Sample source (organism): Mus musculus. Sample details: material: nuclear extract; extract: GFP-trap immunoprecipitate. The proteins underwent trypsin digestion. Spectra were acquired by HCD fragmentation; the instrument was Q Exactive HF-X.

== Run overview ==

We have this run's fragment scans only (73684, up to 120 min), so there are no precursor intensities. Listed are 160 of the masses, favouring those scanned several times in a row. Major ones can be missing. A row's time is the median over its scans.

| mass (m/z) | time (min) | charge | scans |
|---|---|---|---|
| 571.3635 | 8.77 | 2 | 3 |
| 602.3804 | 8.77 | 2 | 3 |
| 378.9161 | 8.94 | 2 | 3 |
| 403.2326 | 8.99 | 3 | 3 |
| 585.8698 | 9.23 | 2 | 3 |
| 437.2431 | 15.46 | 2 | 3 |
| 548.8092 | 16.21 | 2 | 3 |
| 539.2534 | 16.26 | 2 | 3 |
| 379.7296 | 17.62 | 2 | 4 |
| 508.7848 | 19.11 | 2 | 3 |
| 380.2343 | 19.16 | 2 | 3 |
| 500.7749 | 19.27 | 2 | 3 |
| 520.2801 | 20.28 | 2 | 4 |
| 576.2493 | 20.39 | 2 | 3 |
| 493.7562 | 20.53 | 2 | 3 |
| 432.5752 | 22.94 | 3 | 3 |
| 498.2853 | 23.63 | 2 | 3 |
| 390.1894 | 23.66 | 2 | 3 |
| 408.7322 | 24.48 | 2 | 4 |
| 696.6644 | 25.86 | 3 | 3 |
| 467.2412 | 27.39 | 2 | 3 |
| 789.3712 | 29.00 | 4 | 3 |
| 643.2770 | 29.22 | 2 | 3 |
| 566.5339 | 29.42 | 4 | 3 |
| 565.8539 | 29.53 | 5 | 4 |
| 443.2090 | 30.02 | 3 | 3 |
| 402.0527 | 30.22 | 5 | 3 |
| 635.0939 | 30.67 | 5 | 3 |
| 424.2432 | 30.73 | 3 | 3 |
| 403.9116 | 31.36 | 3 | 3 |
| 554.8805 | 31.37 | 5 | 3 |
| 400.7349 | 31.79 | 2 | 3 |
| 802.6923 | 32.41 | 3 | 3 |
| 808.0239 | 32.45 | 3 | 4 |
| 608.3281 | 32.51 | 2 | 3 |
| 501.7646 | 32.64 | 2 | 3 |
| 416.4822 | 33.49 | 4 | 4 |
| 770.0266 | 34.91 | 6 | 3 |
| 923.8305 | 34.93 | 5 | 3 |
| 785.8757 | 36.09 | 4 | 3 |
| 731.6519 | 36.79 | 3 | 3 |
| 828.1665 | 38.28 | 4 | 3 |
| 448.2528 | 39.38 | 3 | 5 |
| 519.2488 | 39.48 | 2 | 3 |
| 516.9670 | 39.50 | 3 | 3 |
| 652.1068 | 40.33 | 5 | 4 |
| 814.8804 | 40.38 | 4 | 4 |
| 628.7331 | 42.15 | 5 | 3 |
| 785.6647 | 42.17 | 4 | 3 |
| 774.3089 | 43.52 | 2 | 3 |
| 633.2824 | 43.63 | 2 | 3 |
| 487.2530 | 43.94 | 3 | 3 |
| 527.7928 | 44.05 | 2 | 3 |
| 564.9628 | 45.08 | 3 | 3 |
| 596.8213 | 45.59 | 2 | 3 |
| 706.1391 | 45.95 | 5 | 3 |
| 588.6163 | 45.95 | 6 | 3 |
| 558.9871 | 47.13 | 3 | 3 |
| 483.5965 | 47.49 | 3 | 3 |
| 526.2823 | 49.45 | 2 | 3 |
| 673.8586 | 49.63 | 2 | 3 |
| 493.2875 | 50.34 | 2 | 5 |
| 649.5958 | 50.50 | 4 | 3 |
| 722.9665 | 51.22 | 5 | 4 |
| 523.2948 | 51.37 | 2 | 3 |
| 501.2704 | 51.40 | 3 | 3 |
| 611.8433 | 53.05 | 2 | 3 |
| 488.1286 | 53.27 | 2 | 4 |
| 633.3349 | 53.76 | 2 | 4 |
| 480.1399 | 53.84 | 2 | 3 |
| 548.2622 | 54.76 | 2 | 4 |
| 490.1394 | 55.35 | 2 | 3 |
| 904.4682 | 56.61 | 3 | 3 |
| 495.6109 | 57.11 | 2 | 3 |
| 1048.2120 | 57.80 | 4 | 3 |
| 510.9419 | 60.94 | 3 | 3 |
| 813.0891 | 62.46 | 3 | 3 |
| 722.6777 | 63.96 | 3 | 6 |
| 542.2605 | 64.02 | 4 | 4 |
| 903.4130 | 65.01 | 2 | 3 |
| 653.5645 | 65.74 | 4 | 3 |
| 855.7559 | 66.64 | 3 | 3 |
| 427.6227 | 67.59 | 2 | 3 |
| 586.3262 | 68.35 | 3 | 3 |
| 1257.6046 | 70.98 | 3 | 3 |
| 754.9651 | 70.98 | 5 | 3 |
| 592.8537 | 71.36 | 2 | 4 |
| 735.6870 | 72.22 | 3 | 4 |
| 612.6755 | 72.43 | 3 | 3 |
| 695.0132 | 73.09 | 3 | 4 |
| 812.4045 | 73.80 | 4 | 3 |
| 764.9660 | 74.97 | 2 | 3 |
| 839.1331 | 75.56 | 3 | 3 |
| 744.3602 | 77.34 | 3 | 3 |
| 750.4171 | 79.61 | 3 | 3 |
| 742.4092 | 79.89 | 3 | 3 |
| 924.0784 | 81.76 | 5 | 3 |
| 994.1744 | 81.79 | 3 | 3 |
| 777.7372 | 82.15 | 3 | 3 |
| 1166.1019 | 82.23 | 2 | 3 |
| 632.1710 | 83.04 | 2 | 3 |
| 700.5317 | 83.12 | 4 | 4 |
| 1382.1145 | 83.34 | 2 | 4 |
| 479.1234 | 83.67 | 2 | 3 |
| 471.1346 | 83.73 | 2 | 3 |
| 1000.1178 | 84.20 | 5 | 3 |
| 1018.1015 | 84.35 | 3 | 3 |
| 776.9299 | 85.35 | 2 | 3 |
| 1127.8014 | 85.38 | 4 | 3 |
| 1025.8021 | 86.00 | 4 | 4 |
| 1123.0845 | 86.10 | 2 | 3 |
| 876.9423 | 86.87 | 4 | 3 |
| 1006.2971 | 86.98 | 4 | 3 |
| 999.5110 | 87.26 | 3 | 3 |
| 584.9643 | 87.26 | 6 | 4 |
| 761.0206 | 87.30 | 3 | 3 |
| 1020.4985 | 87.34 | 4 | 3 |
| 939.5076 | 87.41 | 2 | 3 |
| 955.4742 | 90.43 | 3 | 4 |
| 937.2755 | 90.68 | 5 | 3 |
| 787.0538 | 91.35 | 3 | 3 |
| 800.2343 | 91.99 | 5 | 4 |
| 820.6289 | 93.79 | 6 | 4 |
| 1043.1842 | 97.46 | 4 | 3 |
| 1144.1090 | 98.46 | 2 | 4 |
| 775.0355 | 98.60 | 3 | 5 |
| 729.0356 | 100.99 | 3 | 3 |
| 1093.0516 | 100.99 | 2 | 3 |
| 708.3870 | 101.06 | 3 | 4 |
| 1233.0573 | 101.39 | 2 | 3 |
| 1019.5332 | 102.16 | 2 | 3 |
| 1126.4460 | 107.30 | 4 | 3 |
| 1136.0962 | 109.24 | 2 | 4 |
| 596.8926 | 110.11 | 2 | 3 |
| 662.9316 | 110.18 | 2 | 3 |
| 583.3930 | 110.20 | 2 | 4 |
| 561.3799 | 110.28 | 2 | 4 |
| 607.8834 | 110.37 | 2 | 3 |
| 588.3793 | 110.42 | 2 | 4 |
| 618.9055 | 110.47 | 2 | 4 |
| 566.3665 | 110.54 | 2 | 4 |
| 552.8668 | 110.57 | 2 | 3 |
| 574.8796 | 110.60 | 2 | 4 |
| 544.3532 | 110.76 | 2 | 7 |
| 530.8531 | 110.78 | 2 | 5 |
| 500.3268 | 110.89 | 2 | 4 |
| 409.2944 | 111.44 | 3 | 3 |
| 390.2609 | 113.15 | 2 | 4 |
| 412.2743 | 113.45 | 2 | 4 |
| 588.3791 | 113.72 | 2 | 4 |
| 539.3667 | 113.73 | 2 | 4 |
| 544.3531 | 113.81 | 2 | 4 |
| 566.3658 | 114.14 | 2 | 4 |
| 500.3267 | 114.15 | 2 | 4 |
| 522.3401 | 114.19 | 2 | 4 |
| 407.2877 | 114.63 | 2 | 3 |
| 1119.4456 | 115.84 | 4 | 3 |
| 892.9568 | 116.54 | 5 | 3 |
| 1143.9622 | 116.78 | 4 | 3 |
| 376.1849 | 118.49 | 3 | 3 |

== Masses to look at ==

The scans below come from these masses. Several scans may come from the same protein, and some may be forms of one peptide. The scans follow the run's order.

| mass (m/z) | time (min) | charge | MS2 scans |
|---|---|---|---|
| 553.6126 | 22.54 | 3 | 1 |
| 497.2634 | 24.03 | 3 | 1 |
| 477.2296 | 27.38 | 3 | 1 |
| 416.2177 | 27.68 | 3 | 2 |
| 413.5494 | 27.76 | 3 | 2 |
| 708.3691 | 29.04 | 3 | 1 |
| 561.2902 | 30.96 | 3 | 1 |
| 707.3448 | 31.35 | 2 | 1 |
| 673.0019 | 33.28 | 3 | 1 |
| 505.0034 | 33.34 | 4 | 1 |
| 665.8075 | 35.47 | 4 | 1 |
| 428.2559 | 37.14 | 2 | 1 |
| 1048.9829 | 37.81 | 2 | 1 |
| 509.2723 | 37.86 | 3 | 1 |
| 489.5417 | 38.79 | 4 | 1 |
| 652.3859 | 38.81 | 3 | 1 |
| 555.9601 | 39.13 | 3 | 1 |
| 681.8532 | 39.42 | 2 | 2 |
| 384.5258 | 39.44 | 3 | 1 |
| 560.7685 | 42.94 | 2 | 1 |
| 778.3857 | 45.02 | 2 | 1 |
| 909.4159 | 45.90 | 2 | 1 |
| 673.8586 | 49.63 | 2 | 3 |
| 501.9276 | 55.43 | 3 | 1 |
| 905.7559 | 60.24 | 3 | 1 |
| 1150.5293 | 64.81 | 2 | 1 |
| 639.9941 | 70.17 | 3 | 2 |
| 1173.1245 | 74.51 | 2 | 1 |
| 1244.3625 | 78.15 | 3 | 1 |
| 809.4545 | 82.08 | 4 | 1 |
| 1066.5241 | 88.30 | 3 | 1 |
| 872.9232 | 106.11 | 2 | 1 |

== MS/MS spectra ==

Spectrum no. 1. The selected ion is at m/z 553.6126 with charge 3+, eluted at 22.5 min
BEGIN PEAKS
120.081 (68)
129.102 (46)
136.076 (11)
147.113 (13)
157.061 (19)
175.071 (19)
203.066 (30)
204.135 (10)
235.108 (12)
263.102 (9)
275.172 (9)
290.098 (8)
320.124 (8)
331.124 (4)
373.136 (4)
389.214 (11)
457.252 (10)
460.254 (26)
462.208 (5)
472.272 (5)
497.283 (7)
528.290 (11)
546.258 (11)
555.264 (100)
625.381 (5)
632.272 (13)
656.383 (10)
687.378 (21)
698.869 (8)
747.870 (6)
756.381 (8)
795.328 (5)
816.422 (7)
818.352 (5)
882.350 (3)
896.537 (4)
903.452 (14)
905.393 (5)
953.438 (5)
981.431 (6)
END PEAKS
Ranking:
1. FDNNSGQSAIKHNVK, 90%
From: Nuclear receptor corepressor 1 (Ncor1, Q60974)
Ion assignments:
- F immonium, 120.08
- y1-18, 129.10
- y1, 147.11
- a2, 235.11
- b2, 263.10
- y4, 497.28
- y5, 625.38
- y13^2, 698.87
- y14^2, 756.38
- y8, 896.54
Further peaks fit a co-eluting peptide: SDSENLANAGK/2 at m/z 553.26, with b2 203.07, y2 204.14, y3 275.17, b3 290.10, y4 389.21, y5 460.25, y7 687.38, y8 816.42, y9 903.45

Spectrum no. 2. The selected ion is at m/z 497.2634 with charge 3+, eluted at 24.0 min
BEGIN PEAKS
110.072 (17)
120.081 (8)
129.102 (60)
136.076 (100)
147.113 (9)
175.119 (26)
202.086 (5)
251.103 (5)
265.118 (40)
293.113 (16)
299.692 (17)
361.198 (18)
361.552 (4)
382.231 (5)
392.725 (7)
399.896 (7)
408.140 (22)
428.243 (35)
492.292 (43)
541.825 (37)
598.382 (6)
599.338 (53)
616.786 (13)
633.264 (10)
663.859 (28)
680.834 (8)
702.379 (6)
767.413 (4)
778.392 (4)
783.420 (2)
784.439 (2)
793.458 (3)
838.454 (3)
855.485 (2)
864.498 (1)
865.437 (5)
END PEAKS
Ranking:
1. YEDVKAGEPVRAR, 99%
From: Nuclear receptor corepressor 1 (Ncor1, Q60974)
Ion assignments:
- Y immonium, 136.08
- y1, 175.12
- a2, 265.12
- b2, 293.11
- y5^2, 299.69
- y10^3, 361.55
- y7^2, 392.73
- y11^3, 399.90
- b3, 408.14
- y8^2, 428.24
- y9^2, 492.29
- y10^2, 541.83
- y5, 598.38
- y11^2, 599.34
- y12^2, 663.86
- y7-17, 767.41
- y7, 784.44
- y8-17, 838.45
- y8, 855.49

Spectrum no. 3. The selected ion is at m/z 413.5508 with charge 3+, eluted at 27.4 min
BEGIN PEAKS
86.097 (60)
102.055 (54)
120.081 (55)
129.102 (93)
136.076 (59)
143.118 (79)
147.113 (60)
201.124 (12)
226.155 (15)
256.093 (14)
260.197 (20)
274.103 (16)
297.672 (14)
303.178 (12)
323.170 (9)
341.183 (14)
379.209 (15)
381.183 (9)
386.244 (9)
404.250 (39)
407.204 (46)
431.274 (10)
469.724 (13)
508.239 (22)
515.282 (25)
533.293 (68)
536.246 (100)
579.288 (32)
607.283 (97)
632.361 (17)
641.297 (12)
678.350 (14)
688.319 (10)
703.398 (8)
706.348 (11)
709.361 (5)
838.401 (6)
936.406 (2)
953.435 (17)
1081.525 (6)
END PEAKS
Ranking:
1. RSYEAVEGSIK, 99%
From: Nuclear receptor corepressor 1 (Ncor1, Q60974)
Ion assignments:
- L/I immonium, 86.10
- E immonium, 102.06
- y1-18, 129.10
- Y immonium, 136.08
- y1, 147.11
- int. SI, 201.12
- int. EGS-18, 256.09
- y2, 260.20
- int. EGS, 274.10
- a3, 379.21
- y4-18, 386.24
- y4, 404.25
- b3, 407.20
- y5-18, 515.28
- y5, 533.29
- b4, 536.25
- a5, 579.29
- b5, 607.28
- y6, 632.36
- y7, 703.40
- b6, 706.35
Further peaks fit a co-eluting peptide: AVVVCPKDEDYKQR/4 at m/z 413.21, with y2 303.18, y3 431.27, y5 709.36, y6 838.40, y7 953.44, y8 1081.53

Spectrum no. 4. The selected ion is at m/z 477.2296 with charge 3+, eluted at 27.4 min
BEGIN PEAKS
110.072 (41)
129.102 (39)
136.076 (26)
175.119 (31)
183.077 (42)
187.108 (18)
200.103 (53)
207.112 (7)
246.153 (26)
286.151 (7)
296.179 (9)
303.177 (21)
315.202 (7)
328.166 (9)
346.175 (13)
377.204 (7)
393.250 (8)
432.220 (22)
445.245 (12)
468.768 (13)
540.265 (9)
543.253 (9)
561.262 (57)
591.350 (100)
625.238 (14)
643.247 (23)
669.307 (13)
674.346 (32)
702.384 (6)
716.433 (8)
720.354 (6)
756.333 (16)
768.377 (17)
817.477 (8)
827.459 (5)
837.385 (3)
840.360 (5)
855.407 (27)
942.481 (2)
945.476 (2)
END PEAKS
Ranking:
1. AM(ox)HESALLEEQR, 99%
From: Nuclear receptor corepressor 1 (Ncor1, Q60974)
Ion assignments:
- H immonium, 110.07
- y1, 175.12
- y2-17, 286.15
- y2, 303.18
- y3, 432.22
- y4-18, 543.25
- y4, 561.26
- b6-18, 625.24
- b6, 643.25
- y5, 674.35
- b7, 756.33

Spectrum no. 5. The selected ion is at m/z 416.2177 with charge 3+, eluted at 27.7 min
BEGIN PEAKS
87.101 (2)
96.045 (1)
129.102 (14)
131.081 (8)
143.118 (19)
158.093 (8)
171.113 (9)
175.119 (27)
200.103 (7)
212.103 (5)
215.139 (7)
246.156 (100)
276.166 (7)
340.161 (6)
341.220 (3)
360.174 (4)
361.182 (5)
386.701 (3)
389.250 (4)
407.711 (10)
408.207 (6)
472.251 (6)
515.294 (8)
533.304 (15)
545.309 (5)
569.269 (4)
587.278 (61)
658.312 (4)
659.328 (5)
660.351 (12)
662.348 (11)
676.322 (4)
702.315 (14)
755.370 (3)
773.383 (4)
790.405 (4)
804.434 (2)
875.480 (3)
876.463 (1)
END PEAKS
Ranking:
1. GTAGAVQEGSITR, 99%
From: Nuclear receptor corepressor 1 (Ncor1, Q60974)
Ion assignments:
- a2, 131.08
- y1-17, 158.09
- y1, 175.12
- int. AGA, 200.10
- b3-18, 212.10
- y2, 276.17
- b5-18, 340.16
- y7-18^2, 386.70
- y3, 389.25
- y9-17^2, 472.25
- y5-18, 515.29
- y5, 533.30
- y6, 662.35
- y7-17, 773.38
- y7, 790.41

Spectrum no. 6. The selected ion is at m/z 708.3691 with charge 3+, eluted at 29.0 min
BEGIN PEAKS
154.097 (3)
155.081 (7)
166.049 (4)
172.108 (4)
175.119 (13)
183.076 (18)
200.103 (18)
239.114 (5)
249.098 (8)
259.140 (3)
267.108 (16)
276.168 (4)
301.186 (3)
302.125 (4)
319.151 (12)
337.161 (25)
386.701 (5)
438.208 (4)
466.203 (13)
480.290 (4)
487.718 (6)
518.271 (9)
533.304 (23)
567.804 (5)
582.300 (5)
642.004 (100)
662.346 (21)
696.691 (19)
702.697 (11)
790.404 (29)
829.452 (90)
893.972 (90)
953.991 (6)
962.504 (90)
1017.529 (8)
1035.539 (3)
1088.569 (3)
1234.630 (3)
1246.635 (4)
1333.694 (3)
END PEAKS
Relative to scan 5, the neutral mass is about 876.45 Da heavier. The peaks in common include that scan's y1, y2, y5, y6 and y7.
Ranking:
1. AQHEGVVRGTAGAVQEGSITR, 99%
From: Nuclear receptor corepressor 1 (Ncor1, Q60974)
Ion assignments:
- a2, 172.11
- y1, 175.12
- b2-17, 183.08
- b2, 200.10
- int. HE-28, 239.11
- int. HE-18, 249.10
- y2-17, 259.14
- int. HE, 267.11
- y2, 276.17
- b3-18, 319.15
- b3, 337.16
- y7-18^2, 386.70
- a4, 438.21
- b4, 466.20
- b10^2, 518.27
- y5, 533.30
- b12^2, 582.30
- y19^3, 642.00
- y6, 662.35
- parent-17^3, 702.70
- y7, 790.40
- y17^2, 829.45
- y18^2, 893.97
- y19-17^2, 953.99
- y19^2, 962.50
- y10, 1017.53
- b10, 1035.54
- y11, 1088.57
- b13, 1234.63
- y13, 1246.64
- b14, 1333.69

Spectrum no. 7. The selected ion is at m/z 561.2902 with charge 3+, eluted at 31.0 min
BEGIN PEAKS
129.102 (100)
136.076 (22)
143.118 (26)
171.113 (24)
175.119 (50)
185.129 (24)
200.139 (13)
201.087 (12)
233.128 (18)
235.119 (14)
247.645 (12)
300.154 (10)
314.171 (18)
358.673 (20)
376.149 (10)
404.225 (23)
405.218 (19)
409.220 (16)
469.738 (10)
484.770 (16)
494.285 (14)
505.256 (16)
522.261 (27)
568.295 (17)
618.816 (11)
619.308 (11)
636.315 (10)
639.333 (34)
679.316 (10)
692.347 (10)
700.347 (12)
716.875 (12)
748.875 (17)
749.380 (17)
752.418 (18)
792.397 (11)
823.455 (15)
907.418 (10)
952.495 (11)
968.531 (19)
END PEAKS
Ranking:
1. GKPYDGITTIKEM(ox)GR, 90%
From: Nuclear receptor corepressor 1 (Ncor1, Q60974)
Ion assignments:
- Y immonium, 136.08
- y1, 175.12
- y11^2, 618.82
- y5, 636.32
- y12^2, 700.35
- y13-64^2, 716.88
- y13^2, 748.88
- y13^2 iso1, 749.38

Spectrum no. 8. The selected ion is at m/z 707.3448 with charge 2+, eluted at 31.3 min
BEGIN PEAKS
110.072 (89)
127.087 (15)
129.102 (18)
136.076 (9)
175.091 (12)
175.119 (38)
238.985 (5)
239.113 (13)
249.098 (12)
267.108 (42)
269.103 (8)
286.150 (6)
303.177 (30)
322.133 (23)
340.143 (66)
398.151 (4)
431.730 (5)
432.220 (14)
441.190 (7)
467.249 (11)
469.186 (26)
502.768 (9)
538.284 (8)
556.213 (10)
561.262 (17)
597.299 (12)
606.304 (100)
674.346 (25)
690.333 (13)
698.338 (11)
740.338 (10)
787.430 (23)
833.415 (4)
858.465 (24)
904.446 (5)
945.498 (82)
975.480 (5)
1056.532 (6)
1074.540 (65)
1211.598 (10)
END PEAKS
Compared with scan 4, this peptide measures about 15.99 Da lighter. Shared peaks include that scan's y1, y2, y3, y4 and y5. Moved by the same mass: that scan's b7 to 740.34.
Ranking:
1. AMHESALLEEQR, 99%
From: Nuclear receptor corepressor 1 (Ncor1, Q60974)
Ion assignments:
- H immonium, 110.07
- a2, 175.09
- y1, 175.12
- int. HE-28, 239.11
- int. HE-18, 249.10
- int. HE, 267.11
- y2-17, 286.15
- y2, 303.18
- b3-18, 322.13
- b3, 340.14
- int. MHE, 398.15
- y3, 432.22
- a4, 441.19
- b4, 469.19
- b5, 556.21
- y4, 561.26
- y10-18^2, 597.30
- y10^2, 606.30
- y5, 674.35
- parent-18^2, 698.34
- b7, 740.34
- y6, 787.43
- y7, 858.47
- y8, 945.50
- y9-18, 1056.53
- y9, 1074.54
- y10, 1211.60

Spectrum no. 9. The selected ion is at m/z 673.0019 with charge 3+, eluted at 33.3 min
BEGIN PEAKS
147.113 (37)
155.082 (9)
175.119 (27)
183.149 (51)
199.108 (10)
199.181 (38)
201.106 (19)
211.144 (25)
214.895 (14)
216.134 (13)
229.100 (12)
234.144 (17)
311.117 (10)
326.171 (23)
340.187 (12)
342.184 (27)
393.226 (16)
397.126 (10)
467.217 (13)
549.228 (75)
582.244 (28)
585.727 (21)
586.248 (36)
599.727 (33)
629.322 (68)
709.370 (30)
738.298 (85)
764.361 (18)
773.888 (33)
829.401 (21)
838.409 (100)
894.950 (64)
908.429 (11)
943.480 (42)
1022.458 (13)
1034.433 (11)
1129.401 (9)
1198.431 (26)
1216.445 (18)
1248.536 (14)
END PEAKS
Ranking:
1. MPIEESSPEKVREEAASK, 90%
From: Nuclear receptor corepressor 1 (Ncor1, Q60974)
Ion assignments:
- y1, 147.11
- a2, 201.11
- y2-18, 216.13
- b2, 229.10
- y2, 234.14
- int. PIE, 340.19
- b3, 342.18
- y17^3, 629.32
- y13^2, 709.37
- y14^2, 773.89
- y15-18^2, 829.40
- y15^2, 838.41
- y16^2, 894.95
- y17^2, 943.48

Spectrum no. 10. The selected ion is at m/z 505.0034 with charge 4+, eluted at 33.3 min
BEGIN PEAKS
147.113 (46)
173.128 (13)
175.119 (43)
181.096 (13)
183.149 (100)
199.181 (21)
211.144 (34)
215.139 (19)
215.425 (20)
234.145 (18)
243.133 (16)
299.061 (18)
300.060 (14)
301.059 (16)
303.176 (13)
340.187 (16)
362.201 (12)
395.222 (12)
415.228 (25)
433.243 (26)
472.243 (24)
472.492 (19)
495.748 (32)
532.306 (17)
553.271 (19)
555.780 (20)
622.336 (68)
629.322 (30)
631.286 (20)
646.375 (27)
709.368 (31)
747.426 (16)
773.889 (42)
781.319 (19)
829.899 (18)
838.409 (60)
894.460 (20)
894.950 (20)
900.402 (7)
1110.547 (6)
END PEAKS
Same neutral mass as scan 9, at another charge and at about the same time. Recurring here: that scan's y1, y2, y13^2, y14^2, y15^2, y16^2 and y17^3.
Ranking:
1. MPIEESSPEKVREEAASK, 90%
From: Nuclear receptor corepressor 1 (Ncor1, Q60974)
Ion assignments:
- y1, 147.11
- y2, 234.15
- int. PIE, 340.19
- y11^3, 415.23
- y17^4, 472.24
- y17^4 iso1, 472.49
- y11^2, 622.34
- y17^3, 629.32
- y13^2, 709.37
- y14^2, 773.89
- y15-17^2, 829.90
- y15^2, 838.41
- y16^2, 894.95

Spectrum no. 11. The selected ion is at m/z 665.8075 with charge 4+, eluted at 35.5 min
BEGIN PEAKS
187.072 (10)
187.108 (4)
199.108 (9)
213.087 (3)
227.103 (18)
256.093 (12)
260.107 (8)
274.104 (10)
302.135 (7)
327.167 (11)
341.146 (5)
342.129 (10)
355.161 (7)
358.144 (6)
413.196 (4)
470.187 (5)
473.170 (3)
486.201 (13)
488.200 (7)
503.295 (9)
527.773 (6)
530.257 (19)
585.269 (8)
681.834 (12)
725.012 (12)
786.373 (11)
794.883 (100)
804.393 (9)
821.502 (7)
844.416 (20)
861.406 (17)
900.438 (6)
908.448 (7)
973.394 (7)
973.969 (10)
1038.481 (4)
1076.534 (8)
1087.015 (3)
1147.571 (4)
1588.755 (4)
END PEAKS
Ranking:
1. ADSVDPEMQVPENTASKGEGDAKER, 99%
From: Nuclear receptor corepressor 1 (Ncor1, Q60974)
Ion assignments:
- b2, 187.07
- int. SV, 187.11
- int. PE-28, 199.11
- int. DP, 213.09
- int. PE, 227.10
- b3-18, 256.09
- int. MQ, 260.11
- b3, 274.10
- int. DSV, 302.14
- int. PEN, 341.15
- int. DPE, 342.13
- b4-18, 355.16
- int. PEM, 358.14
- b5-18, 470.19
- int. DPEM, 473.17
- int. PEMQ, 486.20
- b5, 488.20
- y4, 503.30
- y15^3, 530.26
- int. PEMQV, 585.27
- y13^2, 681.83
- y20^3, 725.01
- y7-18, 786.37
- y15^2, 794.88
- y7, 804.39
- y16^2, 844.42
- y8, 861.41
- y17^2, 908.45
- b9, 973.39
- y18^2, 973.97
- y19^2, 1038.48
- y10, 1076.53
- y20^2, 1087.02
- y11, 1147.57
- y15, 1588.76

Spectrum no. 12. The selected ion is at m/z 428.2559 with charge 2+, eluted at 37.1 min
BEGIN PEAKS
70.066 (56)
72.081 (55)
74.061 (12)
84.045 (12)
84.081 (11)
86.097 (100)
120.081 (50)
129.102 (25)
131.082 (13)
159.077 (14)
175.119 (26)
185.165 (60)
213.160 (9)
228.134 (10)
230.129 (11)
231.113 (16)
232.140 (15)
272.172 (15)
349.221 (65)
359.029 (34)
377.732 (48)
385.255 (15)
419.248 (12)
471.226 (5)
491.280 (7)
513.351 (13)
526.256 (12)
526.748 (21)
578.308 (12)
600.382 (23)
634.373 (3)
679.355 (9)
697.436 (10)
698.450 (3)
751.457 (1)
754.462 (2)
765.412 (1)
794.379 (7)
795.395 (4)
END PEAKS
Ranking:
1. TGPSKLPR, 99%
From: Nuclear receptor corepressor 1 (Ncor1, Q60974)
Ion assignments:
- P immonium, 70.07
- a1, 74.06
- K-17 immonium, 84.08
- L/I immonium, 86.10
- a2, 131.08
- b2, 159.08
- y1, 175.12
- a3, 228.13
- y2, 272.17
- y6^2, 349.22
- y7^2, 377.73
- y3, 385.26
- parent-18^2, 419.25
- y4, 513.35
- y5, 600.38
- y6, 697.44
- y7, 754.46

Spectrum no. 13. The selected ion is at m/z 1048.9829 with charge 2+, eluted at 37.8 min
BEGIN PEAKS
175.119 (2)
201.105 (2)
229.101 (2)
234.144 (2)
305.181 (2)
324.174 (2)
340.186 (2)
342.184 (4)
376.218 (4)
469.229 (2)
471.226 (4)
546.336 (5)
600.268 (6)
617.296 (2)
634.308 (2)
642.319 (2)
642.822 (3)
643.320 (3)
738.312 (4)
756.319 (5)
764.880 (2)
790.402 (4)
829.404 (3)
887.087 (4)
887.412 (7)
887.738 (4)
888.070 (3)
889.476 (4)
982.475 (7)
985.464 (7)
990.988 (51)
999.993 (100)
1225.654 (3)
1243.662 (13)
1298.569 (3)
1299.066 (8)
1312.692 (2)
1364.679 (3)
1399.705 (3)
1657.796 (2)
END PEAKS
Compared with scan 9, this peptide measures about 79.97 Da heavier. Shared peaks include scan 9's b2, b3 and y2.
Ranking:
1. MPIEESS(ph)PEKVREEAASK, 95%
From: Nuclear receptor corepressor 1 (Ncor1, Q60974)
Ion assignments:
- a2, 201.11
- b2, 229.10
- y2, 234.14
- y3, 305.18
- b3-18, 324.17
- int. PIE, 340.19
- b3, 342.18
- y4, 376.22
- int. PIEE, 469.23
- b4, 471.23
- b5, 600.27
- y6, 634.31
- b7-98, 756.32
- y14-98^2, 764.88
- y7, 790.40
- y15-98^2, 829.40
- y8, 889.48
- parent-98^2, 999.99
- y11-18, 1225.65
- y11, 1243.66
- y12-98, 1312.69
- y13-98, 1399.71
- y15-98, 1657.80

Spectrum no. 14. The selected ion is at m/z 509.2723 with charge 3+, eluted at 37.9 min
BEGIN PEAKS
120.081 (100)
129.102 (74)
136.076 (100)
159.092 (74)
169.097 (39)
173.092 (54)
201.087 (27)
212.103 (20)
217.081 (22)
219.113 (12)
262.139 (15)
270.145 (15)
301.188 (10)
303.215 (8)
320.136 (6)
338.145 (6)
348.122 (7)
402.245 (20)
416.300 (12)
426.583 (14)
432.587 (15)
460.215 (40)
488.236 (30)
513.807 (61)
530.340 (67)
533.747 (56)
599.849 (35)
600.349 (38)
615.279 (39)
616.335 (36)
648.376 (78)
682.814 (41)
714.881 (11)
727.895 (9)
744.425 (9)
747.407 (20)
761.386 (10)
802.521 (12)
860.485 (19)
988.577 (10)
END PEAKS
Ranking:
1. AEEAHKIFEGLGPK, 90%
From: Nuclear receptor corepressor 1 (Ncor1, Q60974)
Ion assignments:
- F immonium, 120.08
- y1-18, 129.10
- a2, 173.09
- b2, 201.09
- y3, 301.19
- int. EAH-18, 320.14
- int. EAH, 338.15
- y13^2, 727.90
- y7, 747.41
- b7-18, 761.39
- y8, 860.49
- y9, 988.58

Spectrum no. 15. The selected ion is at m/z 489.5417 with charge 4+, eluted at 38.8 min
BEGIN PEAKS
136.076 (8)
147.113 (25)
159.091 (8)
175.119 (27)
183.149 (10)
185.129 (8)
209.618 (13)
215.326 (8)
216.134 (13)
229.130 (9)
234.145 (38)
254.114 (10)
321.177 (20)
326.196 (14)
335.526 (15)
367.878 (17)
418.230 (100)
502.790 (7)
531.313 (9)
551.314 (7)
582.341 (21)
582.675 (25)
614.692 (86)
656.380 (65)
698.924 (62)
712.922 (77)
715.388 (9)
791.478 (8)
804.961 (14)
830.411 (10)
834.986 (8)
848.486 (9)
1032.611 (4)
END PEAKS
Ranking:
1. LPTTRPTRPPPPLIPSSK, 99%
From: Nuclear receptor corepressor 1 (Ncor1, Q60974)
Ion assignments:
- y1, 147.11
- a2, 183.15
- y4^2, 209.62
- y2-18, 216.13
- y2, 234.15
- y3, 321.18
- y4, 418.23
- y5, 531.31
- y16^3, 582.34
- y16^3 iso1, 582.68
- y17^3, 614.69
- b12^2, 656.38
- b13^2, 712.92
- y10, 1032.61

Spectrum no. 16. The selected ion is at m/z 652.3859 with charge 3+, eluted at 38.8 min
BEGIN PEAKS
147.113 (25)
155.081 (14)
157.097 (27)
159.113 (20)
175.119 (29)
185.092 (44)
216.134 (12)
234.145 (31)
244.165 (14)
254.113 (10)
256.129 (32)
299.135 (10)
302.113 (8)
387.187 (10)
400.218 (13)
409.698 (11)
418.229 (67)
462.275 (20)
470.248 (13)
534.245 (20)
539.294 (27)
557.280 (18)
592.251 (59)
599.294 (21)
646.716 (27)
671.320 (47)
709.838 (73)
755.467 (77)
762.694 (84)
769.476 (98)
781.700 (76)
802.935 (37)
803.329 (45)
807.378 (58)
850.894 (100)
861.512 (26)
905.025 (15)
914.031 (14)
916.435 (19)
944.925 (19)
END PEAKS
Same neutral mass as scan 15, at another charge and at about the same time. Shared peaks include that scan's y1, y2 and y4.
Ranking:
1. LPTTRPTRPPPPLIPSSK, 60%
2. other, 40%
From: Nuclear receptor corepressor 1 (Ncor1, Q60974), if the peptide is right
Ion assignments:
- y1, 147.11
- y2-18, 216.13
- y2, 234.15
- y4-18, 400.22
- y4, 418.23
- b8^2, 462.28
- parent-17^3, 646.72
- b16^2, 861.51
- b17^2, 905.03

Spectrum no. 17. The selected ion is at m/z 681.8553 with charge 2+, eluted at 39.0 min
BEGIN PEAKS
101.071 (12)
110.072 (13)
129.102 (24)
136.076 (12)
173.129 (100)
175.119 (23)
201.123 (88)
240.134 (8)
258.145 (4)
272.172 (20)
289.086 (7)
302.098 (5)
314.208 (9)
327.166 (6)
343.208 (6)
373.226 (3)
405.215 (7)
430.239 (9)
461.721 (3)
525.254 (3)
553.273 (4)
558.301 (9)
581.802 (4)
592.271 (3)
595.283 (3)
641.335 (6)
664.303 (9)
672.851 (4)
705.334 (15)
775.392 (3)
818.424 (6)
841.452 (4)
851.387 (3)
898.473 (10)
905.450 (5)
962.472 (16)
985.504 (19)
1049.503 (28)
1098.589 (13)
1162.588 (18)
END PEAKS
Ranking:
1. TVLSGSIM(ox)QGTPR, 99%
From: Nuclear receptor corepressor 1 (Ncor1, Q60974)
Ion assignments:
- Q immonium, 101.07
- a2, 173.13
- y1, 175.12
- b2, 201.12
- int. LSG-18, 240.13
- int. LSG, 258.15
- y2, 272.17
- b3, 314.21
- y4, 430.24
- y10^2, 525.25
- y5, 558.30
- y11^2, 581.80
- y6-64, 641.34
- parent-18^2, 672.85
- y6, 705.33
- y7, 818.42
- y8-64, 841.45
- y9-64, 898.47
- y8, 905.45
- y9, 962.47
- y10-64, 985.50
- y10, 1049.50
- y11-64, 1098.59
- y11, 1162.59

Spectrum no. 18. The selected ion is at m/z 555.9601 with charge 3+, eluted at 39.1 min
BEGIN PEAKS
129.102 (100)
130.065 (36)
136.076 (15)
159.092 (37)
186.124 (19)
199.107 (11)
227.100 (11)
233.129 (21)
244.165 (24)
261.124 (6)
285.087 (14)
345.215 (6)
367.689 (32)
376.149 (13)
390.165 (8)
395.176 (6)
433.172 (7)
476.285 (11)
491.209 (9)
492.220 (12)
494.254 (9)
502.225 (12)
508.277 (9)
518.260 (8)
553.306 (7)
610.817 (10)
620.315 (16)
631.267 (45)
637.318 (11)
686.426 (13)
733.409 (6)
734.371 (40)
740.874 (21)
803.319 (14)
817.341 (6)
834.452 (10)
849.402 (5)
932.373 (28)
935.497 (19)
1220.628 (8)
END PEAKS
Relative to scan 7, the neutral mass is about 15.99 Da lighter. Shifted by that mass, divided by the ion's charge: scan 7's y5 to 620.32, y11^2 to 610.82, y13^2 to 740.87.
Ranking:
1. GKPYDGITTIKEMGR, 99%
From: Nuclear receptor corepressor 1 (Ncor1, Q60974)
Ion assignments:
- Y immonium, 136.08
- b2, 186.12
- int. PYD, 376.15
- int. PYDG, 433.17
- y4, 492.22
- y13^3, 494.25
- y10^2, 553.31
- y11^2, 610.82
- y5, 620.32
- y6, 733.41
- y13^2, 740.87
- y7, 834.45
- y8, 935.50
- y11, 1220.63
Further peaks fit a co-eluting peptide: SREEEWDPEYTPK/3 at m/z 555.92, with y2 244.17, y3 345.22, b4 502.23, y4 508.28, b5 631.27, y5 637.32, y6 734.37, b6 817.34, y7 849.40, b7 932.37

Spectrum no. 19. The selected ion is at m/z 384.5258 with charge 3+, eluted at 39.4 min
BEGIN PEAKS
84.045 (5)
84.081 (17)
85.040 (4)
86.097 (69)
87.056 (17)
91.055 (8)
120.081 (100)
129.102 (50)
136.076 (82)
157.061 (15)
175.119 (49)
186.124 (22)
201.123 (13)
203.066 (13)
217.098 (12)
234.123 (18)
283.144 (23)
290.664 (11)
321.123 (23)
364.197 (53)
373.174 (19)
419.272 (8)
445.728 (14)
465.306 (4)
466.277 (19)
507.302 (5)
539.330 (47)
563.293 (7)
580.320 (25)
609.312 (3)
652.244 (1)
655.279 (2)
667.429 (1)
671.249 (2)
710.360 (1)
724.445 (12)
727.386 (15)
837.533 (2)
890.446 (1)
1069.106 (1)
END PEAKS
Ranking:
1. NFYFNYKR, 99%
From: Nuclear receptor corepressor 1 (Ncor1, Q60974)
Ion assignments:
- K-17 immonium, 84.08
- a1, 87.06
- F immonium, 120.08
- Y immonium, 136.08
- y1, 175.12
- a2, 234.12
- y4^2, 290.66
- y5^2, 364.20
- y6^2, 445.73
- y3, 466.28
- y4-17, 563.29
- y4, 580.32
- y5-17, 710.36
- y5, 727.39
- y6, 890.45

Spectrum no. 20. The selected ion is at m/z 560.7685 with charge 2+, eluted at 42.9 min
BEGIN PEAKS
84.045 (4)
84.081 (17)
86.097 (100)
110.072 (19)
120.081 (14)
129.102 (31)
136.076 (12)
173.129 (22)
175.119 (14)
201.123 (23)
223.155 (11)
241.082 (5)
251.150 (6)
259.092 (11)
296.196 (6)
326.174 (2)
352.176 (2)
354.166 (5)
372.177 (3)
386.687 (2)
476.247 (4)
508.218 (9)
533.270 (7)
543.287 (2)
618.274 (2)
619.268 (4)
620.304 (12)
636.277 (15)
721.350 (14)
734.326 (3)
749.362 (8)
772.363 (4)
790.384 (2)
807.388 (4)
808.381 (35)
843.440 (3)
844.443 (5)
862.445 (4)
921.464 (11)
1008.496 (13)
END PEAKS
Ranking:
1. EELIQSMDR, 99%
From: Nuclear receptor corepressor 1 (Ncor1, Q60974)
Ion assignments:
- E-18 immonium, 84.05
- L/I immonium, 86.10
- y1, 175.12
- b2-18, 241.08
- b2, 259.09
- b3-18, 354.17
- b3, 372.18
- y4, 508.22
- y5, 636.28
- y6, 749.36
- y7, 862.45

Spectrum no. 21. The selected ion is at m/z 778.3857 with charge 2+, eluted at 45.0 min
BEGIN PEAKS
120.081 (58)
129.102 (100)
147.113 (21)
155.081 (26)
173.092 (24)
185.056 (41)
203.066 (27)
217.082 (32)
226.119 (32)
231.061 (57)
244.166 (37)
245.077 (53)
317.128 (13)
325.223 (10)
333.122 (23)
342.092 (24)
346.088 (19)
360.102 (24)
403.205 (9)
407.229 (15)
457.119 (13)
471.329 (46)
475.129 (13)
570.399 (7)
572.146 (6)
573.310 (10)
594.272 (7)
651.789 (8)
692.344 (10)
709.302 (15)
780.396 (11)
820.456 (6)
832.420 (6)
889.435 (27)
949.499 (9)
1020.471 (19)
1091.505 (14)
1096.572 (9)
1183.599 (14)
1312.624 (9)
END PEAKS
Ranking:
1. ATAESFEDGLKYPK, 99%
From: Nuclear receptor corepressor 1 (Ncor1, Q60974)
Ion assignments:
- F immonium, 120.08
- y1-18, 129.10
- y1, 147.11
- b2-18, 155.08
- b2, 173.09
- b3-18, 226.12
- y2, 244.17
- y3, 407.23
- y12^2, 692.34
- y7, 820.46
- y8, 949.50
- y9, 1096.57
- y10, 1183.60
Further peaks fit a co-eluting peptide: M(ox)GQMAMGGAMGINNR/2 at m/z 777.84, with b3 333.12, y3 403.21, y5 573.31, y9 889.44, y10 1020.47, y11 1091.51

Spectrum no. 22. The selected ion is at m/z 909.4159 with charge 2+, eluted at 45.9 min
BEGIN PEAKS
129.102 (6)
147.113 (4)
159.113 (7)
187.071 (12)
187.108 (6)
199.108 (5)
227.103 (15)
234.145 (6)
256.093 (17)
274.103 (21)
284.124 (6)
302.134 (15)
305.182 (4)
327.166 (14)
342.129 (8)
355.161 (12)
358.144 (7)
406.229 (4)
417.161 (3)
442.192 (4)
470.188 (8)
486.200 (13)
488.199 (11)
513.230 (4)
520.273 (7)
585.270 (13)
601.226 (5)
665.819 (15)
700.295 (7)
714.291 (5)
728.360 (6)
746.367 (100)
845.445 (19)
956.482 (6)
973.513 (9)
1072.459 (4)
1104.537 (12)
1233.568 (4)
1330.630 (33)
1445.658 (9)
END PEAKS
Compared with scan 11, this peptide measures about 842.38 Da lighter. Recurring here: scan 11's b2, b3 and b5. Moved by the same mass, divided by the ion's charge: that scan's y10 to 234.15 (y2 here), y11 to 305.18 (y3 here), y15 to 746.37 (y7 here), y20^2 to 665.82 (y12^2 here).
Ranking:
1. ADSVDPEMQVPENTASK, 99%
From: Nuclear receptor corepressor 1 (Ncor1, Q60974)
Ion assignments:
- y1-18, 129.10
- y1, 147.11
- int. SV-28, 159.11
- b2, 187.07
- int. SV, 187.11
- int. PE-28, 199.11
- int. PE, 227.10
- y2, 234.15
- b3-18, 256.09
- b3, 274.10
- int. DSV-18, 284.12
- int. DSV, 302.13
- y3, 305.18
- int. DPE, 342.13
- b4-18, 355.16
- int. PEM, 358.14
- y4, 406.23
- int. DSVD, 417.16
- int. PENT, 442.19
- b5-18, 470.19
- int. PEMQ, 486.20
- b5, 488.20
- int. PENTA, 513.23
- y5, 520.27
- int. PEMQV, 585.27
- y12^2, 665.82
- b7, 714.29
- y7-18, 728.36
- y7, 746.37
- b10, 1072.46
- y10, 1104.54
- y11, 1233.57
- y12, 1330.63
- y13, 1445.66

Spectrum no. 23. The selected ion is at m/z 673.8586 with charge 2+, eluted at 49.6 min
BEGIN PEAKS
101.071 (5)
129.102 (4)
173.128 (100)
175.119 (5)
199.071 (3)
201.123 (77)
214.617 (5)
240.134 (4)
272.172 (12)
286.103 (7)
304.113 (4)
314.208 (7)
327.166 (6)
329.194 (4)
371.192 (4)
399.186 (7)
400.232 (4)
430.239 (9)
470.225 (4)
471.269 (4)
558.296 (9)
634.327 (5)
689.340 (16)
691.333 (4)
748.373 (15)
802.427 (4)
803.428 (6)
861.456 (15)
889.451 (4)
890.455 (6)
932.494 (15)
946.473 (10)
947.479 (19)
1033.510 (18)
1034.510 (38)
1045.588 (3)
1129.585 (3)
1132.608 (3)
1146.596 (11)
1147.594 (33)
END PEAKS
Compared with scan 17, this peptide measures about 15.99 Da lighter. Recurring here: scan 17's b2, b3, y1, y2, y4 and y5. Shifted by that mass: that scan's y6 to 689.34, y7 to 802.43, y8 to 889.45, y9 to 946.47, y10 to 1033.51.
Ranking:
1. TVLSGSIMQGTPR, 99%
From: Nuclear receptor corepressor 1 (Ncor1, Q60974)
Ion assignments:
- Q immonium, 101.07
- a2, 173.13
- y1, 175.12
- b2, 201.12
- y2, 272.17
- b3, 314.21
- y4, 430.24
- y5, 558.30
- y6, 689.34
- y7, 802.43
- y8, 889.45
- y9, 946.47
- y10, 1033.51
- y11, 1146.60

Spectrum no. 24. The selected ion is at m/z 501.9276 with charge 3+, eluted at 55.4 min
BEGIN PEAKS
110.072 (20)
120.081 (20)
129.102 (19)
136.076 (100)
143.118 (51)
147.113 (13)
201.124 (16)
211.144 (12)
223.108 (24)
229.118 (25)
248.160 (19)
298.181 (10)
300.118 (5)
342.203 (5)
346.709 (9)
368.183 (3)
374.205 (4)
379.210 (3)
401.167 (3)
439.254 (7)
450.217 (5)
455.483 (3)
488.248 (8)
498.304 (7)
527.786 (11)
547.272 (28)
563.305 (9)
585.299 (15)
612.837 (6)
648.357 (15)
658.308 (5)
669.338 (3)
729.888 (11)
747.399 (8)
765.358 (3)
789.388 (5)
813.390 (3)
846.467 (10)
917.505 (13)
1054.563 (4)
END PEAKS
Ranking:
1. VELPLYNQPSDTK, 99%
From: Nuclear receptor corepressor 1 (Ncor1, Q60974)
Ion assignments:
- y1-18, 129.10
- Y immonium, 136.08
- y1, 147.11
- a2, 201.12
- int. LP, 211.14
- b2, 229.12
- y2, 248.16
- int. PSD, 300.12
- b3, 342.20
- int. PLY, 374.21
- int. PSDT, 401.17
- b4, 439.25
- y4, 450.22
- int. PLYN, 488.25
- y5, 547.27
- y6-17, 658.31
- b9, 1054.56

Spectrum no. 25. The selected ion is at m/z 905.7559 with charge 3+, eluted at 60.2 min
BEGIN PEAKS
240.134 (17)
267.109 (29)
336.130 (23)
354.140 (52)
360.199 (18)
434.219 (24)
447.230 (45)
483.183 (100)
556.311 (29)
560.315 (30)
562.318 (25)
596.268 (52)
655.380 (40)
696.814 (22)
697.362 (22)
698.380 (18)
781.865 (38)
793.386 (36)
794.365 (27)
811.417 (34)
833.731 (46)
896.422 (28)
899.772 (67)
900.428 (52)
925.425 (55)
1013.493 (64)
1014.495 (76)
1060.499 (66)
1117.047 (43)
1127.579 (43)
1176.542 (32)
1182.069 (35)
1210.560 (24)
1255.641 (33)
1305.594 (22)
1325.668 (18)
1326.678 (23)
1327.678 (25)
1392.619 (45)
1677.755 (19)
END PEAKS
Ranking:
1. SEHEISEIIDGLSEQENNEKQMR, 99%
From: Nuclear receptor corepressor 1 (Ncor1, Q60974)
Ion assignments:
- int. EH, 267.11
- b3-18, 336.13
- b3, 354.14
- y3, 434.22
- b4, 483.18
- y4, 562.32
- b5, 596.27
- y11^2, 696.81
- y13^2, 781.87
- y21^3, 833.73
- b8, 925.43
- y18^2, 1060.50
- y19^2, 1117.05
- y9, 1176.54
- b11, 1210.56
- y10, 1305.59
- y11, 1392.62
- y14, 1677.76
Further peaks fit a co-eluting peptide: KENALVQMADASQAQLAMNHLSGQR/3 at m/z 904.45, with y3 360.20, y4 447.23, b5 556.31, y5 560.32, b6 655.38, y7 811.42, y9 1013.49, y12 1325.67

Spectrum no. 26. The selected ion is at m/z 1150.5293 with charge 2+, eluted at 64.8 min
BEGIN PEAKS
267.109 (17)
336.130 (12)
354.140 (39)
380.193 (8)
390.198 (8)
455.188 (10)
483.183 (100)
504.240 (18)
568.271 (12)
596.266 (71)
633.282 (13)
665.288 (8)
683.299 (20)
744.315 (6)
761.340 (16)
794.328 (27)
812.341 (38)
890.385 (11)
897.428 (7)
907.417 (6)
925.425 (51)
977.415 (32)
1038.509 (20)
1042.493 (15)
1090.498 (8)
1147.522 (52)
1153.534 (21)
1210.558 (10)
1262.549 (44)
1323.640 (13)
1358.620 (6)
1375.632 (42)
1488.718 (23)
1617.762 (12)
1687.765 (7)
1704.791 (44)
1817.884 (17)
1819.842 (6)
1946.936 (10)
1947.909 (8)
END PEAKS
Relative to scan 25, the neutral mass is about 415.20 Da lighter. The peaks in common include that scan's b3, b4, b5, b8 and b11. Shifted by that mass: scan 25's y9 to 761.34 (y6 here), y10 to 890.39 (y7 here), y11 to 977.42 (y8 here), y14 to 1262.55 (y11 here).
Ranking:
1. SEHEISEIIDGLSEQENNEK, 99%
From: Nuclear receptor corepressor 1 (Ncor1, Q60974)
Ion assignments:
- int. EH, 267.11
- b3-18, 336.13
- b3, 354.14
- int. HEI, 380.19
- y3, 390.20
- a4, 455.19
- b4, 483.18
- y4, 504.24
- b10-18^2, 568.27
- b5, 596.27
- y5, 633.28
- b6-18, 665.29
- b6, 683.30
- y6-17, 744.32
- y6, 761.34
- b7-18, 794.33
- b7, 812.34
- y7, 890.39
- a8, 897.43
- b8-18, 907.42
- b8, 925.43
- y8, 977.42
- b9, 1038.51
- y18^2, 1042.49
- y9, 1090.50
- y10, 1147.52
- b10, 1153.53
- b11, 1210.56
- y11, 1262.55
- b12, 1323.64
- y12, 1375.63
- y13, 1488.72
- y14, 1617.76
- y15-17, 1687.77
- y15, 1704.79
- y16, 1817.88

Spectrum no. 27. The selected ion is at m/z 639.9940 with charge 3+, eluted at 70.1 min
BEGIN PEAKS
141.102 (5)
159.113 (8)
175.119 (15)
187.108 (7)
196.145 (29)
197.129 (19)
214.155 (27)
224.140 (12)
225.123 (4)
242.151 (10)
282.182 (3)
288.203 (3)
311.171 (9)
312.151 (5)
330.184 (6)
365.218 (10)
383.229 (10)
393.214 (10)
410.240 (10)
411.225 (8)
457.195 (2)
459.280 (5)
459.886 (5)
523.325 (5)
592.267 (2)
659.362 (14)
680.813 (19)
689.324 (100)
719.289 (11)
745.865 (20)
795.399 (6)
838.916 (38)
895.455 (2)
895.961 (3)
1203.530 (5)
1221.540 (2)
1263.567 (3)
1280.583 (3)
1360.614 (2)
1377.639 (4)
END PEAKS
Ranking:
1. QLSVIPPMMFDAEQRR, 99%
From: Nuclear receptor corepressor 1 (Ncor1, Q60974)
Ion assignments:
- int. SV-28, 159.11
- y1, 175.12
- int. SV, 187.11
- a2, 214.16
- b2-18, 224.14
- b2-17, 225.12
- b2, 242.15
- b3-18, 311.17
- b3-17, 312.15
- y5^2, 330.18
- b4-18, 410.24
- b4-17, 411.23
- int. PPMM, 457.20
- y3, 459.28
- b5-18, 523.33
- y9^2, 592.27
- y5, 659.36
- y11-17^2, 680.81
- y11^2, 689.32
- int. PPMMFD, 719.29
- y12^2, 745.87
- y13^2, 795.40
- y14^2, 838.92
- y15^2, 895.46
- y15^2 iso1, 895.96
- y10-17, 1263.57
- y10, 1280.58
- y11-17, 1360.61
- y11, 1377.64

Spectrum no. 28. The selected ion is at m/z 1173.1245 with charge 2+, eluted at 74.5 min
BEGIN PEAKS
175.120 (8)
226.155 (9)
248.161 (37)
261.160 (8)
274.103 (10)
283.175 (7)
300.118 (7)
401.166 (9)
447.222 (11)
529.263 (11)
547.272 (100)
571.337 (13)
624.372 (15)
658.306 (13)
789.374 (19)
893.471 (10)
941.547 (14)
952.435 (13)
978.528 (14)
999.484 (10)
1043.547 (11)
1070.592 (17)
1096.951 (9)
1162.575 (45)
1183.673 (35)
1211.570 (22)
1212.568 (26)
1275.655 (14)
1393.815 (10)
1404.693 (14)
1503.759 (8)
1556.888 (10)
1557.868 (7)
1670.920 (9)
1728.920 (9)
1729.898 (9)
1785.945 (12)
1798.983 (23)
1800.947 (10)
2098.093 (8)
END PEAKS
Relative to scan 24, this peptide measures about 841.47 Da heavier. Shared peaks include scan 24's y2 and y5. Shifted by that mass: scan 24's b2 to 1070.59 (b10 here), b3 to 1183.67 (b11 here).
Ranking:
1. IFEGLGPKVELPLYNQPSDTK, 99%
From: Nuclear receptor corepressor 1 (Ncor1, Q60974)
Ion assignments:
- int. PK, 226.16
- y2, 248.16
- b2, 261.16
- int. GPK, 283.18
- int. PSD, 300.12
- int. PSDT, 401.17
- b4, 447.22
- y5-18, 529.26
- y5, 547.27
- y6-17, 658.31
- y7, 789.37
- y16^2, 893.47
- b9, 941.55
- y8, 952.44
- y18^2, 978.53
- b10, 1070.59
- y10, 1162.58
- b11, 1183.67
- y11, 1275.66
- b13, 1393.82
- y12, 1404.69
- y13, 1503.76
- b14, 1556.89
- b15, 1670.92
- y15, 1728.92
- y16, 1785.95
- b16, 1798.98
- b19, 2098.09

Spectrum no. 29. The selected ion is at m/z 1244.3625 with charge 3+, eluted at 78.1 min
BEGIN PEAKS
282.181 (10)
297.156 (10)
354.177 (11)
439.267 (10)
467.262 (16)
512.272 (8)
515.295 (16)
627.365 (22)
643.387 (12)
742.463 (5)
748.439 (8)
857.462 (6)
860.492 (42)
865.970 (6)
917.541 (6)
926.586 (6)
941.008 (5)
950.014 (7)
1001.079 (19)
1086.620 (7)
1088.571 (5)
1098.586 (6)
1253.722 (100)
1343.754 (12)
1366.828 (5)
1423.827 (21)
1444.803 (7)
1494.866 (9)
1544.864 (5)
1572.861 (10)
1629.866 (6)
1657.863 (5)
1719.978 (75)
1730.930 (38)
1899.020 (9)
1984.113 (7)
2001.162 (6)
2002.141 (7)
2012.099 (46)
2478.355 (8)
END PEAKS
Ranking:
1. ISVETISSLRGSITQGTPALPQAGIPTEALVKGPVSR, 90%
From: Nuclear receptor corepressor 1 (Ncor1, Q60974)
Ion assignments:
- b3-18, 282.18
- int. PQA, 297.16
- int. PQAG, 354.18
- int. PQAGI, 467.26
- b5-18, 512.27
- y5, 515.30
- y12^2, 627.37
- y6, 643.39
- y7, 742.46
- b17-17^2, 857.46
- y17^2, 860.49
- b17^2, 865.97
- y9, 926.59
- b19-18^2, 941.01
- b19^2, 950.01
- y20^2, 1001.08
- b10, 1086.62
- y12, 1253.72
- b13, 1343.75
- y14, 1423.83
- b14, 1444.80
- y15, 1494.87
- a15, 1544.86
- b15, 1572.86
- y17, 1719.98
- b17, 1730.93
- b19, 1899.02
- y20-17, 1984.11
- y20, 2001.16
- b20, 2012.10
- b25, 2478.36

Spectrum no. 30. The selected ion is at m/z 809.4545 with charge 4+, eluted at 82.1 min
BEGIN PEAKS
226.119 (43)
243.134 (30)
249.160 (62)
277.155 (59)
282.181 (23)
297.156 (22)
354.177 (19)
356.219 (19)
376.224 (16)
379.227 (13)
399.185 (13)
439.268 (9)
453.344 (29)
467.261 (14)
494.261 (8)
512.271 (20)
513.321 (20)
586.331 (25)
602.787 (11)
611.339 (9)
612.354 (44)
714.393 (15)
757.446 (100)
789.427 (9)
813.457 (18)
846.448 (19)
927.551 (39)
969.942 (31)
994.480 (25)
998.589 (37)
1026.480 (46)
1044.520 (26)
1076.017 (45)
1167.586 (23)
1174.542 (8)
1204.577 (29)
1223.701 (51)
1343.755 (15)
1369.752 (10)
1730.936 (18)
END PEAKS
Relative to scan 29, the neutral mass is about 496.28 Da lighter. Recurring here: that scan's b13 and b17. Shifted by that mass, divided by the ion's charge: scan 29's y12 to 757.45 (y7 here), y12^2 to 379.23 (y7^2 here), y14 to 927.55 (y9 here), y15 to 998.59 (y10 here), y17 to 1223.70 (y12 here).
Ranking:
1. ISVETISSLRGSITQGTPALPQAGIPTEALVK, 60%
2. other, 40%
From: Nuclear receptor corepressor 1 (Ncor1, Q60974), if the peptide is right
Ion assignments:
- b3-18, 282.18
- int. PQA, 297.16
- int. PQAG, 354.18
- y7^2, 379.23
- int. PTEA, 399.19
- int. PQAGI, 467.26
- b5-18, 512.27
- int. PTEALV, 611.34
- y12^2, 612.35
- b14-17^2, 714.39
- y7, 757.45
- y9, 927.55
- y10, 998.59
- y12, 1223.70
- b13, 1343.76
- b17, 1730.94

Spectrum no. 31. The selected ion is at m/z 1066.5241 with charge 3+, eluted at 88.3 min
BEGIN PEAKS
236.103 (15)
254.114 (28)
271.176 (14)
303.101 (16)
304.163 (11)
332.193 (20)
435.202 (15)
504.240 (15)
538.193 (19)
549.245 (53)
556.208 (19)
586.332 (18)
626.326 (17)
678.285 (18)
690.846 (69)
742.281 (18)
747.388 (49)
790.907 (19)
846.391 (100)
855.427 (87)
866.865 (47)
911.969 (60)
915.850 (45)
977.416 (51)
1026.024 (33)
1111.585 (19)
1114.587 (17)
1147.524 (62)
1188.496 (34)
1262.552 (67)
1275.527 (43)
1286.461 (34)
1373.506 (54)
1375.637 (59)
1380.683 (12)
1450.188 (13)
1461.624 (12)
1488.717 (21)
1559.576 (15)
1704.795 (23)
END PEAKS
Compared with scan 26, the neutral mass is about 897.51 Da heavier. The peaks in common include scan 26's y4, y8, y10, y11, y12, y13 and y15. Shifted by that mass: that scan's b4 to 1380.68 (b14 here).
Ranking:
1. GAGLSATIARSEHEISEIIDGLSEQENNEK, 90%
From: Nuclear receptor corepressor 1 (Ncor1, Q60974)
Ion assignments:
- y4, 504.24
- b13^2, 626.33
- b14^2, 690.85
- b15^2, 747.39
- b16^2, 790.91
- b17^2, 855.43
- b18^2, 911.97
- y8, 977.42
- b20^2, 1026.02
- b12, 1114.59
- y10, 1147.52
- y11, 1262.55
- y12, 1375.64
- b14, 1380.68
- y26^2, 1450.19
- y13, 1488.72
- y15, 1704.80

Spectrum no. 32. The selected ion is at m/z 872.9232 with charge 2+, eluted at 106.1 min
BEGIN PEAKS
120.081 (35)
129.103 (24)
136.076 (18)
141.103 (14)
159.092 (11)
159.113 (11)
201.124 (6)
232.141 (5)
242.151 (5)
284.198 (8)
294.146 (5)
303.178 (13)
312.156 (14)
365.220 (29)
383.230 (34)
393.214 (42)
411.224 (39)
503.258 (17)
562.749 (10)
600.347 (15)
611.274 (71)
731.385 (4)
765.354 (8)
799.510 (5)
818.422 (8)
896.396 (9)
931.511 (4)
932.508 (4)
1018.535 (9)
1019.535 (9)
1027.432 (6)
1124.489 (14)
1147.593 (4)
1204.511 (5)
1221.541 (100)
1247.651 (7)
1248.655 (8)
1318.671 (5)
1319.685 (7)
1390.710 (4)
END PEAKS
Ranking:
1. (pyro)-QLSVIPPMMFDAEQR, 99%
From: Nuclear receptor corepressor 1 (Ncor1, Q60974)
Ion assignments:
- F immonium, 120.08
- int. LS, 201.12
- b3-18, 294.15
- y2, 303.18
- b3, 312.16
- a4, 383.23
- b4-18, 393.21
- b4, 411.22
- y4, 503.26
- y9^2, 562.75
- y10^2, 611.27
- y6, 765.35
- y7, 896.40
- y8, 1027.43
- y9, 1124.49
- y10-17, 1204.51
- y10, 1221.54

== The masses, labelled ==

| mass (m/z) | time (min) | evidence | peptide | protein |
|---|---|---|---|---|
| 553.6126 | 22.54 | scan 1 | FDNNSGQSAIKHNVK | Ncor1 |
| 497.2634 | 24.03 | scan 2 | YEDVKAGEPVRAR | Ncor1 |
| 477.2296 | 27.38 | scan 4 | AM(ox)HESALLEEQR | Ncor1 |
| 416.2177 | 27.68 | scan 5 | GTAGAVQEGSITR | Ncor1 |
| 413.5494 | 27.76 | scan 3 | RSYEAVEGSIK | Ncor1 |
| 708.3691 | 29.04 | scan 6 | AQHEGVVRGTAGAVQEGSITR | Ncor1 |
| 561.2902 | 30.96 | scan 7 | GKPYDGITTIKEM(ox)GR | Ncor1 |
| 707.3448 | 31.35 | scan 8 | AMHESALLEEQR | Ncor1 |
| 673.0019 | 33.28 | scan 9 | MPIEESSPEKVREEAASK | Ncor1 |
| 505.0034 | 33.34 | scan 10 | MPIEESSPEKVREEAASK | Ncor1 |
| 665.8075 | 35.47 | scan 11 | ADSVDPEMQVPENTASKGEGDAKER | Ncor1 |
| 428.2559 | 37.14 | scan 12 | TGPSKLPR | Ncor1 |
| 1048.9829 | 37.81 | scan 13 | MPIEESS(ph)PEKVREEAASK | Ncor1 |
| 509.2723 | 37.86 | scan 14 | AEEAHKIFEGLGPK | Ncor1 |
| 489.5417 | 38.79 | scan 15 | LPTTRPTRPPPPLIPSSK | Ncor1 |
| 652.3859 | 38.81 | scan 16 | LPTTRPTRPPPPLIPSSK (uncertain) | Ncor1, if the peptide is right |
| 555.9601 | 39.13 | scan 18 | GKPYDGITTIKEMGR | Ncor1 |
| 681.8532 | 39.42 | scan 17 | TVLSGSIM(ox)QGTPR | Ncor1 |
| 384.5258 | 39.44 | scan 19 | NFYFNYKR | Ncor1 |
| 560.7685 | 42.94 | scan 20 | EELIQSMDR | Ncor1 |
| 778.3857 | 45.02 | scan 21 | ATAESFEDGLKYPK | Ncor1 |
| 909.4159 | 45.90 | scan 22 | ADSVDPEMQVPENTASK | Ncor1 |
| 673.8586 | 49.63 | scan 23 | TVLSGSIMQGTPR | Ncor1 |
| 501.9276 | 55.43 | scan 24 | VELPLYNQPSDTK | Ncor1 |
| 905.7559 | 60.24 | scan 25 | SEHEISEIIDGLSEQENNEKQMR | Ncor1 |
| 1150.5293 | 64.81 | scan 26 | SEHEISEIIDGLSEQENNEK | Ncor1 |
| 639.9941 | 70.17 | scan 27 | QLSVIPPMMFDAEQRR | Ncor1 |
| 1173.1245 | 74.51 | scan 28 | IFEGLGPKVELPLYNQPSDTK | Ncor1 |
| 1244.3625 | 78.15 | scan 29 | ISVETISSLRGSITQGTPALPQAGIPTEALVKGPVSR | Ncor1 |
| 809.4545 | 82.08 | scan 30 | ISVETISSLRGSITQGTPALPQAGIPTEALVK (uncertain) | Ncor1, if the peptide is right |
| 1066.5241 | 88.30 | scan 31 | GAGLSATIARSEHEISEIIDGLSEQENNEK | Ncor1 |
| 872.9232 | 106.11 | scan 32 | (pyro)-QLSVIPPMMFDAEQR | Ncor1 |

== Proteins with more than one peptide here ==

- Scans 1, 2, 3, 4, 5, 6, 7, 8, 9, 10, 11, 12, 13, 14, 15, 17, 18, 19, 20, 21, 22, 23, 24, 25, 26, 27, 28, 29, 31 and 32: 25 peptides of Nuclear receptor corepressor 1 (Ncor1, Q60974). These scans cover residues 179-187, 247-273, 366-414, 663-670, 834-858, 978-989, 1036-1053, 1137-1157, 1164-1218, 1256-1266, 1301-1327, 1346-1360, 1401-1415, 1419-1426 and 1444-1456 of its 2453 residues. Scans 16 and 30 may belong here too.